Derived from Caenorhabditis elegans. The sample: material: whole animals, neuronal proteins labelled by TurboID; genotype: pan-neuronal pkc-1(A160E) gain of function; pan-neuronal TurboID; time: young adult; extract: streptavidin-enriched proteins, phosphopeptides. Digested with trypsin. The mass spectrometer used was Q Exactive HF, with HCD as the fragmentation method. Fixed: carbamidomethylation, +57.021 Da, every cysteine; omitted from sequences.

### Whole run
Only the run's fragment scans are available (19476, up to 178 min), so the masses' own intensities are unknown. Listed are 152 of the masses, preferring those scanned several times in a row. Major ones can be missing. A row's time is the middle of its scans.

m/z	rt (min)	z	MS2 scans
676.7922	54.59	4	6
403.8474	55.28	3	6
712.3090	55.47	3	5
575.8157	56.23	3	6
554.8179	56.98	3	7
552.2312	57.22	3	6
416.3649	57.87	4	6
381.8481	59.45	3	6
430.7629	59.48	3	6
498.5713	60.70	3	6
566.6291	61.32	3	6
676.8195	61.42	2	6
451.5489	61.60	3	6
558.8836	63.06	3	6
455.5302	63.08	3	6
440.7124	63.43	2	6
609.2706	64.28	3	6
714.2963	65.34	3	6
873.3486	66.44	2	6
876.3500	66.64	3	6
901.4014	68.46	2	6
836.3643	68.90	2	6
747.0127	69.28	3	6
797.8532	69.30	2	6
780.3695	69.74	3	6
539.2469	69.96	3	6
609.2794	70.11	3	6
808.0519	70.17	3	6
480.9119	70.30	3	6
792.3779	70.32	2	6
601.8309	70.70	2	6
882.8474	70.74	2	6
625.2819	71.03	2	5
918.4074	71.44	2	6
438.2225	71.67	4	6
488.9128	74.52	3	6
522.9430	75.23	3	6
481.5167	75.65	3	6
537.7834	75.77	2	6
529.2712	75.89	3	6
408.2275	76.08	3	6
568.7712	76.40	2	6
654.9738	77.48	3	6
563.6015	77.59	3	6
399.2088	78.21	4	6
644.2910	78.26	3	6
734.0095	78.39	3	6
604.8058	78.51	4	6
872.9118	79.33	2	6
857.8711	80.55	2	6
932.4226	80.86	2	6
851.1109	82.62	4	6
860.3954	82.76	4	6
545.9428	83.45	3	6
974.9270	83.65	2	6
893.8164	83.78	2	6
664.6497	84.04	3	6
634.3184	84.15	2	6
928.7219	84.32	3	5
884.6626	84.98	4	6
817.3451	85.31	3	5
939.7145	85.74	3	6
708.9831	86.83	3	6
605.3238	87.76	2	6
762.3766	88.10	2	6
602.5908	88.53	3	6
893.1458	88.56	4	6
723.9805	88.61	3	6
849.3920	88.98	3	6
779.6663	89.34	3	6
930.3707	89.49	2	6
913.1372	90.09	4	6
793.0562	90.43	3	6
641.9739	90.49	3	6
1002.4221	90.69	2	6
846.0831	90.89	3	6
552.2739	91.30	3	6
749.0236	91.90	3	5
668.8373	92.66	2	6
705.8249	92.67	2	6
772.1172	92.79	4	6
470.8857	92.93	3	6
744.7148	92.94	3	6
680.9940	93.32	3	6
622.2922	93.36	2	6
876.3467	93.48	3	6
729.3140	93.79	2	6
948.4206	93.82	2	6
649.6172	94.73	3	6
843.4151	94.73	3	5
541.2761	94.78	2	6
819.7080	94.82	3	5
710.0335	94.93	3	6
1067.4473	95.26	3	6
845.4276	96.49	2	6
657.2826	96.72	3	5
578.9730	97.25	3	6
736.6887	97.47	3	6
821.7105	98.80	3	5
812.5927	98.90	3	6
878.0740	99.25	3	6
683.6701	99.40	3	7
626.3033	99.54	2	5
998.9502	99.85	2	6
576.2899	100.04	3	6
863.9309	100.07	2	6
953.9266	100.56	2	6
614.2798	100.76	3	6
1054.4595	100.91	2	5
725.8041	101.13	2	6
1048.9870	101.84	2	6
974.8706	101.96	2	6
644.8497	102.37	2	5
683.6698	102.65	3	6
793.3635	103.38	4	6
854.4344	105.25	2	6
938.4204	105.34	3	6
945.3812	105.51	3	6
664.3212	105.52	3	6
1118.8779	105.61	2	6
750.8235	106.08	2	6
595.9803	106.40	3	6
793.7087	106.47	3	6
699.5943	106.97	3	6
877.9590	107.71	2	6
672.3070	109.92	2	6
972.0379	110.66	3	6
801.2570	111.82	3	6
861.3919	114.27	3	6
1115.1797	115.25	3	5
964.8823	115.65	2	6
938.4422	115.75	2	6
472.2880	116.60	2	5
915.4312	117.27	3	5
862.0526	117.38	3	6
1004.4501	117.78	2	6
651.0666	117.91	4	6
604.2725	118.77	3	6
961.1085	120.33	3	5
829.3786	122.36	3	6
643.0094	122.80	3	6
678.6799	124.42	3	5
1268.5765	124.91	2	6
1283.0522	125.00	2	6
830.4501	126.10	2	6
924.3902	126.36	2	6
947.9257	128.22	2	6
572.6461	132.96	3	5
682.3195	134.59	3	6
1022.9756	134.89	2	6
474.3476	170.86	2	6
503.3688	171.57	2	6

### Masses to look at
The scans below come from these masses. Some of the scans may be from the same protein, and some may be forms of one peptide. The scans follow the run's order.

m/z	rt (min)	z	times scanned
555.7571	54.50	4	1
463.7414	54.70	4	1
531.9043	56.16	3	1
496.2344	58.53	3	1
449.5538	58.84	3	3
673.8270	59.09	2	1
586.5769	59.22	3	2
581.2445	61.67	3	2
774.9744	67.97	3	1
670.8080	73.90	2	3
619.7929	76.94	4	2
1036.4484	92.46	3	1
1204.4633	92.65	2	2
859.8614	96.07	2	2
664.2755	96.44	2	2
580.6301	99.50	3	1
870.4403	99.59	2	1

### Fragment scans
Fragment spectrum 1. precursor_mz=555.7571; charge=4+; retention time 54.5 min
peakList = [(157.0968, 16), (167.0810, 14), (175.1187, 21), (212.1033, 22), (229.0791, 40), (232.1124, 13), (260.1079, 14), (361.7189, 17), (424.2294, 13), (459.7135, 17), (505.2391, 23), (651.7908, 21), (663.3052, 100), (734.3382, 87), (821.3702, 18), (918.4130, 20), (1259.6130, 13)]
First choice: KASHAVSKS(ph)DPNPSAGTSQDR
Reliability: 45%
Other contenders: KASHAVS(ph)KSDPNPSAGTSQDR [40%]; KAS(ph)HAVSKSDPNPSAGTSQDR [5%]
Positional isomers that this scan does not fully resolve.
Fragment assignments for the first candidate: 175.1187 = y1 | 505.2391 = y4 | 663.3052 = y6 | 734.3382 = y7 | 821.3702 = y8 | 918.4130 = y9 | 459.7135 = y9²⁺ | 424.2294 = b4 | 651.7908 = b12²⁺ | 212.1033 = int(PN)

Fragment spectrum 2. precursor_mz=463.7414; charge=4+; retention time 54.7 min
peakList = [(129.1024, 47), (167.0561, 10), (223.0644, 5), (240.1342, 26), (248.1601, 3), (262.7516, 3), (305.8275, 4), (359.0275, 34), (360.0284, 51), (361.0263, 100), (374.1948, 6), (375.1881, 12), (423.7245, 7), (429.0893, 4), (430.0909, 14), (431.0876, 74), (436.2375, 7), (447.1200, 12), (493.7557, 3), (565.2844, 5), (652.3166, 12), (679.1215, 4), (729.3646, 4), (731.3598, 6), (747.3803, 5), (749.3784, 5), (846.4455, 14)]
First choice: EKPPKEHSAVPSESTTK
Reliability: 90%
Other contenders: none close
Fragment assignments: 248.1601 = y2 | 436.2375 = y4 | 565.2844 = y5 | 652.3166 = y6 | 749.3784 = y7 | 375.1881 = y7²⁺ | 846.4455 = b7 | 423.7245 = b7²⁺ | 129.1024 = y1-H2O | 731.3598 = y7-H2O | 240.1342 = b2-H2O | 493.7557 = b9-H2O²⁺

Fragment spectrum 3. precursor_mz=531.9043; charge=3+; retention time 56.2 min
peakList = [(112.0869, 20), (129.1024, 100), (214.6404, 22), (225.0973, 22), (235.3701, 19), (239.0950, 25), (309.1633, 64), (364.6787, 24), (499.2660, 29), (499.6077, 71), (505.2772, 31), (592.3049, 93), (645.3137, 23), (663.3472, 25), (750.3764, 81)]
First choice: SHTHS(ph)ITSASTQTR
Reliability: 45%
Other contenders: SHT(ph)HSITSASTQTR [30%]; S(ph)HTHSITSASTQTR [10%]; something unlisted [15%]
Positional isomers that this scan does not fully resolve.
Fragment assignments for the first candidate: 505.2772 = y4 | 592.3049 = y5 | 663.3472 = y6 | 750.3764 = y7 | 225.0973 = b2 | 645.3137 = b6-H3PO4 | 112.0869 = imm. R-NH3

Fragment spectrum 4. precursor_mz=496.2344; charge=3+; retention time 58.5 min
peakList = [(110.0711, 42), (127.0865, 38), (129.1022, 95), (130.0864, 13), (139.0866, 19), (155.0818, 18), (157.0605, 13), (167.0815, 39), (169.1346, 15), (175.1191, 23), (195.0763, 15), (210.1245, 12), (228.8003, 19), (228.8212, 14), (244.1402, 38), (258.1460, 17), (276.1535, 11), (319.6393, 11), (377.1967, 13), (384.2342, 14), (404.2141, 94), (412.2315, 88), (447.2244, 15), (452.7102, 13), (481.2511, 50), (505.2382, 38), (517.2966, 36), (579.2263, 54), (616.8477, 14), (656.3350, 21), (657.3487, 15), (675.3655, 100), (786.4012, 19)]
First choice: RSS(ph)VSSQGTIGAEK
Reliability: 70%
Other contenders: RS(ph)SVSSQGTIGAEK [15%]; something unlisted [15%]
Positional isomers that this scan does not fully resolve.
Fragment assignments for the first candidate: 276.1535 = y2 | 404.2141 = y4 | 517.2966 = y5 | 675.3655 = y7 | 244.1402 = b2 | 129.1022 = y1-H2O | 130.0864 = y1-NH3 | 258.1460 = y2-H2O | 657.3487 = y7-H2O | 786.4012 = y8-NH3 | 412.2315 = b4-H3PO4 | 579.2263 = b5-H2O

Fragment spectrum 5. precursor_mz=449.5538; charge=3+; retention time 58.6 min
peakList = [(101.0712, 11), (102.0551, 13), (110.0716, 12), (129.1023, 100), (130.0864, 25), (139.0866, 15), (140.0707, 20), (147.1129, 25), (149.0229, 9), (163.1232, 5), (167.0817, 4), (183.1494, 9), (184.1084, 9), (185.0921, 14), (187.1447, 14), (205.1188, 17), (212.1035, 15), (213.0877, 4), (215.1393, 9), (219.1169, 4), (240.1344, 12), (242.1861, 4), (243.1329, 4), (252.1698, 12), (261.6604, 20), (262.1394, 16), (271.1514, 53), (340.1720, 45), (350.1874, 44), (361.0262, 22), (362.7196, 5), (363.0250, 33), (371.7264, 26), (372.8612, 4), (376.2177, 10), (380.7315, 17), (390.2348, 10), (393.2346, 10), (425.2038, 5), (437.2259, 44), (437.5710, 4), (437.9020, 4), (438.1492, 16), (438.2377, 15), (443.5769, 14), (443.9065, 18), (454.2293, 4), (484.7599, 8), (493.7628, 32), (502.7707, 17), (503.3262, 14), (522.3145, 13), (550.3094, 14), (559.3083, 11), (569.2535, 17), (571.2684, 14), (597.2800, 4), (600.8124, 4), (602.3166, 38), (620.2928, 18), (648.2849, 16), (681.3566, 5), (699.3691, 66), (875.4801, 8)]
First choice: RNS(ph)PLPPETQK
Reliability: 99%
Other contenders: none close
Fragment assignments: 147.1129 = y1 | 376.2177 = y3 | 602.3166 = y5 | 699.3691 = y6 | 350.1874 = y6²⁺ | 271.1514 = b2 | 438.1492 = b3 | 648.2849 = b5 | 129.1023 = y1-H2O | 130.0864 = y1-NH3 | 681.3566 = y6-H2O | 340.1720 = b3-H3PO4 | 437.2259 = b4-H3PO4 | 219.1169 = b4-H3PO4²⁺ | 550.3094 = b5-H3PO4 | 620.2928 = a5 | 425.2038 = int(PPET) | 101.0712 = imm. Q | 102.0551 = imm. E

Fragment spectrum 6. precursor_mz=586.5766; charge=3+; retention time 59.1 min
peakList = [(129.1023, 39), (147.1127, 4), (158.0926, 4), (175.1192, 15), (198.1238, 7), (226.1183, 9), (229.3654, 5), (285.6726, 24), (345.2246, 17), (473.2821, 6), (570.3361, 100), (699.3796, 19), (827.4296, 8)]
First choice: M(ox)GKS(ph)GDDGSQEPQGIR
Reliability: 55%
Other contenders: M(ox)GKSGDDGS(ph)QEPQGIR [35%]
Positional isomers that this scan does not fully resolve.
Fragment assignments for the first candidate: 175.1192 = y1 | 345.2246 = y3 | 473.2821 = y4 | 570.3361 = y5 | 285.6726 = y5²⁺ | 699.3796 = y6 | 827.4296 = y7 | 158.0926 = y1-NH3 | 198.1238 = int(PQ-CO) | 226.1183 = int(PQ)

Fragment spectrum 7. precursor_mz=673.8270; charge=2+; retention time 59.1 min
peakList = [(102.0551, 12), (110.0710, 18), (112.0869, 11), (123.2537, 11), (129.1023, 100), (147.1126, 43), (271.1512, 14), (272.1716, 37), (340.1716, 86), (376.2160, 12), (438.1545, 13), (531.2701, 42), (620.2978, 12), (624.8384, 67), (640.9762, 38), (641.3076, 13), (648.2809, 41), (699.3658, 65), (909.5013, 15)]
The same neutral mass as scan 5, at another charge. Shared peaks include scan 5's b2, b5, y1, y3 and y6.
First choice: RNS(ph)PLPPETQK
Reliability: 99%
Other contenders: none close
Fragment assignments: 147.1126 = y1 | 376.2160 = y3 | 699.3658 = y6 | 909.5013 = y8 | 271.1512 = b2 | 648.2809 = b5 | 129.1023 = y1-H2O | 340.1716 = b3-H3PO4 | 624.8384 = p-H3PO4²⁺ | 102.0551 = imm. E | 112.0869 = imm. R-NH3

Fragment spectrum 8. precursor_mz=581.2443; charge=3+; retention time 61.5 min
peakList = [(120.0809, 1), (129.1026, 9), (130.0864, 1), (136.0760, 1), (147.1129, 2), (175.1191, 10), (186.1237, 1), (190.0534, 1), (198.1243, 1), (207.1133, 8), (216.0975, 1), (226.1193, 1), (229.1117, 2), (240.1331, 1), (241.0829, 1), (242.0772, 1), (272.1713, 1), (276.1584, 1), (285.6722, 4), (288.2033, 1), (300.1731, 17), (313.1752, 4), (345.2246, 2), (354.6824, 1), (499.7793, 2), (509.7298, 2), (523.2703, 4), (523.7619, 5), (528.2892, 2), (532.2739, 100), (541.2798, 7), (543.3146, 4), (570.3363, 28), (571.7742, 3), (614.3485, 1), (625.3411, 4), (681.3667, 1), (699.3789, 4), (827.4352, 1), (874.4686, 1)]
First choice: MGKSGDDGS(ph)QEPQGIR
Reliability: 55%
Other contenders: MGKS(ph)GDDGSQEPQGIR [35%]
Positional isomers that this scan does not fully resolve.
Fragment assignments for the first candidate: 175.1191 = y1 | 288.2033 = y2 | 345.2246 = y3 | 570.3363 = y5 | 285.6722 = y5²⁺ | 699.3789 = y6 | 827.4352 = y7 | 681.3667 = y6-H2O

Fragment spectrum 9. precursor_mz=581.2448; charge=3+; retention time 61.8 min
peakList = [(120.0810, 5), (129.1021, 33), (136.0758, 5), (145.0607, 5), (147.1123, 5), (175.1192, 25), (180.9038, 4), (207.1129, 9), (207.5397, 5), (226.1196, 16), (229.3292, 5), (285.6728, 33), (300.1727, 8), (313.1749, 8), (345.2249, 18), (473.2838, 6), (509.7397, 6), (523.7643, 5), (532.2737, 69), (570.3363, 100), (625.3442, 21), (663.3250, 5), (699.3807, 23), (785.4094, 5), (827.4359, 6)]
First choice: MGKS(ph)GDDGSQEPQGIR
Reliability: 55%
Other contenders: MGKSGDDGS(ph)QEPQGIR [35%]
Positional isomers that this scan does not fully resolve.
Fragment assignments for the first candidate: 175.1192 = y1 | 345.2249 = y3 | 473.2838 = y4 | 570.3363 = y5 | 285.6728 = y5²⁺ | 699.3807 = y6 | 827.4359 = y7 | 145.0607 = int(GS) | 226.1196 = int(PQ)

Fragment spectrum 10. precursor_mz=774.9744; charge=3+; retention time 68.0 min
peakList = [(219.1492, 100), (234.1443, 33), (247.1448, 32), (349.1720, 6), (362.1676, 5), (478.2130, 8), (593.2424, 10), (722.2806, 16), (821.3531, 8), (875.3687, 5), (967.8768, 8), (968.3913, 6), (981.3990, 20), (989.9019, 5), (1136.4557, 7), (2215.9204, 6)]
First choice: FVDNEGETS(ph)KDAEVEDEDSK
Reliability: 60%
Other contenders: FVDNEGET(ph)SKDAEVEDEDSK [40%]
Positional isomers that this scan does not fully resolve.
Fragment assignments for the first candidate: 234.1443 = y2 | 349.1720 = y3 | 478.2130 = y4 | 593.2424 = y5 | 722.2806 = y6 | 821.3531 = y7 | 1136.4557 = y10 | 247.1448 = b2 | 362.1676 = b3 | 875.3687 = y16-H3PO4²⁺ | 989.9019 = y18-H3PO4²⁺ | 219.1492 = a2

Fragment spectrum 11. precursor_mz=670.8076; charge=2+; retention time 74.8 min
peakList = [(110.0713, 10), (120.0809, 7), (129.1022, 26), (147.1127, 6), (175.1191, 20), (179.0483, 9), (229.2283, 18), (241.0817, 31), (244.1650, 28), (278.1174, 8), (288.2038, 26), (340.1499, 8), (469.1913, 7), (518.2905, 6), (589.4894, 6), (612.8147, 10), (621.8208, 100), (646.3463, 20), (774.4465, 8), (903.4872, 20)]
First choice: (ac)-T(ph)DVEKQTEIR
Reliability: 99%
Other contenders: none close
Fragment assignments: 175.1191 = y1 | 288.2038 = y2 | 518.2905 = y4 | 646.3463 = y5 | 774.4465 = y6 | 903.4872 = y7 | 241.0817 = b2-H3PO4 | 340.1499 = b3-H3PO4 | 469.1913 = b4-H3PO4 | 621.8208 = p-H3PO4²⁺

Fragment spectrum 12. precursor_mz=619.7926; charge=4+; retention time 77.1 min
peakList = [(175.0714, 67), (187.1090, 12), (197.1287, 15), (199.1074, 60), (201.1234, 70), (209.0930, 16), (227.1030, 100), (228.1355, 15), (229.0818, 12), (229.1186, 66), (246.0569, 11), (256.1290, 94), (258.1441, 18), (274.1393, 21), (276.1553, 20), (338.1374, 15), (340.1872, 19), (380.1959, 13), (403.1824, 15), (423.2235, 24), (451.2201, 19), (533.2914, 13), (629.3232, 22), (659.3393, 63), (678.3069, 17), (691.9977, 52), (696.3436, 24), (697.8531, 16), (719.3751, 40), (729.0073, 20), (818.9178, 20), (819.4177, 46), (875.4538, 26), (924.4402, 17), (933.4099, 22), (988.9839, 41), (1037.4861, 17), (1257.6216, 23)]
First choice: SSVEPEILEHPVKSES(ph)DKEEK
Reliability: 65%
Other contenders: SSVEPEILEHPVKS(ph)ESDKEEK [35%]
Positional isomers that this scan does not fully resolve.
Fragment assignments for the first candidate: 276.1553 = y2 | 533.2914 = y4 | 678.3069 = y11²⁺ | 924.4402 = y15²⁺ | 1037.4861 = y17²⁺ | 691.9977 = y17³⁺ | 175.0714 = b2 | 274.1393 = b3 | 403.1824 = b4 | 659.3393 = b12²⁺ | 258.1441 = y2-H2O | 933.4099 = y8-H3PO4 | 1257.6216 = y11-H3PO4 | 629.3232 = y11-H3PO4²⁺ | 697.8531 = y12-H3PO4²⁺ | 818.9178 = y14-H3PO4²⁺ | 875.4538 = y15-H3PO4²⁺ | 256.1290 = b3-H2O | 187.1090 = int(SV) | 197.1287 = int(PV) | 199.1074 = int(EP-CO) | 201.1234 = int(VE-CO) | 209.0930 = int(EP-H2O) | 227.1030 = int(EP) | 229.1186 = int(VE) | 340.1872 = int(PEI) | 380.1959 = int(LEH) | 719.3751 = int(PEILEH)

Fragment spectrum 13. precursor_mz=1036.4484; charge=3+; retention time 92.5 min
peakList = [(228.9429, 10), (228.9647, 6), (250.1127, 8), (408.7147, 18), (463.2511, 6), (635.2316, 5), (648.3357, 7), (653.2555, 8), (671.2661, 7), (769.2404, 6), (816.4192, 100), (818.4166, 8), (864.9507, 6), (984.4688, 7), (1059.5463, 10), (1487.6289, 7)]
First choice: TSSNDTT(ph)PLLNDQSTDDYGSVPAGQSTQK
Reliability: 15%
Other contenders: TSS(ph)NDTTPLLNDQSTDDYGSVPAGQSTQK [15%]; TS(ph)SNDTTPLLNDQSTDDYGSVPAGQSTQK [15%]; T(ph)SSNDTTPLLNDQSTDDYGSVPAGQSTQK [5%]; something unlisted [50%]
Positional isomers that this scan does not fully resolve.
Fragment assignments for the first candidate: 463.2511 = y4 | 648.3357 = y6 | 816.4192 = y8 | 408.7147 = y8²⁺ | 1059.5463 = y11 | 769.2404 = b7-H2O

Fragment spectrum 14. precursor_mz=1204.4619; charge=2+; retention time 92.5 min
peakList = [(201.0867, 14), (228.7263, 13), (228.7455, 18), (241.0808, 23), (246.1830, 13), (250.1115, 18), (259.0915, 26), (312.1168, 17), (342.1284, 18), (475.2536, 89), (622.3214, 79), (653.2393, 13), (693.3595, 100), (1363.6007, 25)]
First choice: EAEEETEEES(ph)DDEIAFGGDVK
Reliability: 80%
Other contenders: EAEEET(ph)EEESDDEIAFGGDVK [10%]
Positional isomers that this scan does not fully resolve.
Fragment assignments for the first candidate: 246.1830 = y2 | 475.2536 = y5 | 622.3214 = y6 | 693.3595 = y7 | 201.0867 = b2 | 1363.6007 = y13-H3PO4 | 312.1168 = b3-H2O | 241.0808 = int(EE-H2O) | 259.0915 = int(EE)

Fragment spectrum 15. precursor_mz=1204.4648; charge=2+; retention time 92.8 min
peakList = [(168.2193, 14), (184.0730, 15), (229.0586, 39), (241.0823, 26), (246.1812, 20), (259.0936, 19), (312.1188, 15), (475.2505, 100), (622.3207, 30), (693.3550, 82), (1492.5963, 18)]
First choice: EAEEETEEES(ph)DDEIAFGGDVK
Reliability: 40%
Other contenders: EAEEET(ph)EEESDDEIAFGGDVK [15%]; something unlisted [45%]
Positional isomers that this scan does not fully resolve.
Fragment assignments for the first candidate: 246.1812 = y2 | 475.2505 = y5 | 622.3207 = y6 | 693.3550 = y7 | 312.1188 = b3-H2O | 241.0823 = int(EE-H2O) | 259.0936 = int(EE)

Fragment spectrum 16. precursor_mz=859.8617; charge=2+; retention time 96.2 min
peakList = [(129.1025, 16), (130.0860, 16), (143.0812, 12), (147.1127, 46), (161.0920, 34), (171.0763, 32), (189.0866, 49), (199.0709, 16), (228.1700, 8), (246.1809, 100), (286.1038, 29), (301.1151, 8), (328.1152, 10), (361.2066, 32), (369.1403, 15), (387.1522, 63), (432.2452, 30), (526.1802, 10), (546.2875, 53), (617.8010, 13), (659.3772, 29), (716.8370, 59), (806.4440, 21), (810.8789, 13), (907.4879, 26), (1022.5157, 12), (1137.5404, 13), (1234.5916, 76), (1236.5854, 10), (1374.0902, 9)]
First choice: STDT(ph)PDDTFLNADVK
Reliability: 90%
Other contenders: ST(ph)DTPDDTFLNADVK [5%]
Positional isomers that this scan does not fully resolve.
Fragment assignments for the first candidate: 147.1127 = y1 | 246.1809 = y2 | 361.2066 = y3 | 432.2452 = y4 | 546.2875 = y5 | 659.3772 = y6 | 806.4440 = y7 | 907.4879 = y8 | 1022.5157 = y9 | 1137.5404 = y10 | 1234.5916 = y11 | 617.8010 = y11²⁺ | 189.0866 = b2 | 129.1025 = y1-H2O | 130.0860 = y1-NH3 | 228.1700 = y2-H2O | 716.8370 = y13-H3PO4²⁺ | 171.0763 = b2-H2O | 286.1038 = b3-H2O | 387.1522 = b4-H3PO4 | 161.0920 = a2 | 810.8789 = p-H3PO4²⁺ | 301.1151 = int(NAD) | 328.1152 = int(PDD)

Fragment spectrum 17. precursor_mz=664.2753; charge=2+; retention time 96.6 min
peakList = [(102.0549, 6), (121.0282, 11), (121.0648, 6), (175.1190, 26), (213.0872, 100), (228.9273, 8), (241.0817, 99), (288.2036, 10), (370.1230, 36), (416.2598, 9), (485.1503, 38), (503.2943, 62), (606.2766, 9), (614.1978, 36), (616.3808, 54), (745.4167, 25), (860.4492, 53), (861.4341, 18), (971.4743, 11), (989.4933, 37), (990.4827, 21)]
First choice: (ac)-S(ph)EEDELSQLR
Reliability: 99%
Other contenders: none close
Fragment assignments: 175.1190 = y1 | 288.2036 = y2 | 416.2598 = y3 | 503.2943 = y4 | 616.3808 = y5 | 745.4167 = y6 | 860.4492 = y7 | 989.4933 = y8 | 971.4743 = y8-H2O | 241.0817 = b2-H3PO4 | 370.1230 = b3-H3PO4 | 485.1503 = b4-H3PO4 | 614.1978 = b5-H3PO4 | 102.0549 = imm. E

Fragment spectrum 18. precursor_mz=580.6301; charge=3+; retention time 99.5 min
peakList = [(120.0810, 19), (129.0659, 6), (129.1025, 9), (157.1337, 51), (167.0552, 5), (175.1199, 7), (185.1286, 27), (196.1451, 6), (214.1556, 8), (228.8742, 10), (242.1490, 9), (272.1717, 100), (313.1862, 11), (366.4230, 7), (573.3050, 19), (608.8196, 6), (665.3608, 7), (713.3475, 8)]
First choice: ALQLAGESEKFLT(ph)PR
Reliability: 95%
Other contenders: none close
Fragment assignments: 175.1199 = y1 | 272.1717 = y2 | 713.3475 = y5 | 185.1286 = b2 | 313.1862 = b3 | 573.3050 = y10-H3PO4²⁺ | 608.8196 = y11-H3PO4²⁺ | 665.3608 = b7-H2O | 157.1337 = a2 | 129.0659 = int(AG) | 214.1556 = int(LQ-CO) | 242.1490 = int(LQ) | 120.0810 = imm. F

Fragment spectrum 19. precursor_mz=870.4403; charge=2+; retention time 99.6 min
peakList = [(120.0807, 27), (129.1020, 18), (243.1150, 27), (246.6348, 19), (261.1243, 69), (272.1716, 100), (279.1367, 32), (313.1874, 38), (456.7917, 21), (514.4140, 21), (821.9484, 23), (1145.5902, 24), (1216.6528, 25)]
First choice: ALQLAGESEKFLT(ph)PR
Reliability: 80%
Other contenders: ALQLAGES(ph)EKFLTPR [10%]
Positional isomers that this scan does not fully resolve.
Fragment assignments for the first candidate: 272.1716 = y2 | 313.1874 = b3 | 1145.5902 = y10-H3PO4 | 1216.6528 = y11-H3PO4 | 120.0807 = imm. F

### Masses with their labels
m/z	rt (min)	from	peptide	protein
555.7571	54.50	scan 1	KASHAVSKS(ph)DPNPSAGTSQDR (site uncertain)	rgs-6
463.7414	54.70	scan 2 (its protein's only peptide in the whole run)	EKPPKEHSAVPSESTTK	eif-2bdelta (rests on one peptide)
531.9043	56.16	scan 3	SHTHS(ph)ITSASTQTR (site uncertain)	mrp-4
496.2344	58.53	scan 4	RSS(ph)VSSQGTIGAEK (site uncertain)	sec-16a.2
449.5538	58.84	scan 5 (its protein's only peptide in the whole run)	RNS(ph)PLPPETQK	cls-3 (rests on one peptide)
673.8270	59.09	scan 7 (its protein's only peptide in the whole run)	RNS(ph)PLPPETQK	cls-3 (rests on one peptide)
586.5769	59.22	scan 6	M(ox)GKS(ph)GDDGSQEPQGIR (site uncertain)	rgs-6
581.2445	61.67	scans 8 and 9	MGKSGDDGS(ph)QEPQGIR (site uncertain)	rgs-6
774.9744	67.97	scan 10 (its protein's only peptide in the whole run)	FVDNEGETS(ph)KDAEVEDEDSK (site uncertain)	nud-1 (rests on one peptide)
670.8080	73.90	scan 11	(ac)-T(ph)DVEKQTEIR	rpl-11.1
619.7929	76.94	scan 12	SSVEPEILEHPVKSES(ph)DKEEK (site uncertain)	sec-16a.2
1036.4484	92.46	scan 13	TSSNDTT(ph)PLLNDQSTDDYGSVPAGQSTQK (only a guess)	mrp-4, if the peptide is right
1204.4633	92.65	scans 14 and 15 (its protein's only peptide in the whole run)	EAEEETEEES(ph)DDEIAFGGDVK (site uncertain)	C37C3.2 (rests on one peptide)
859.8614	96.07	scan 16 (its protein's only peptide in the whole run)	STDT(ph)PDDTFLNADVK (site uncertain)	C2H2-type domain-containing protein (Q9NEX6) (rests on one peptide)
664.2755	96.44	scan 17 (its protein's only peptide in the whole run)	(ac)-S(ph)EEDELSQLR	magu-3 (rests on one peptide)
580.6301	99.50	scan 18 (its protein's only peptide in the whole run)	ALQLAGESEKFLT(ph)PR	sahd-1 (rests on one peptide)
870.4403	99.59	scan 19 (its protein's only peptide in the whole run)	ALQLAGESEKFLT(ph)PR (site uncertain)	sahd-1 (rests on one peptide)

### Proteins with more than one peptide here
- Scans 1, 6, 8 and 9: 2 peptides of Regulator of G-protein signaling rgs-6 (rgs-6, Q18563). These scans cover residues 486-506 and 614-629 of its 734 residues.
- Scans 4 and 12: 2 peptides of Protein transport protein sec16 (sec-16a.2, H2KZQ8). These scans cover residues 342-362 and 431-444 of its 1632 residues.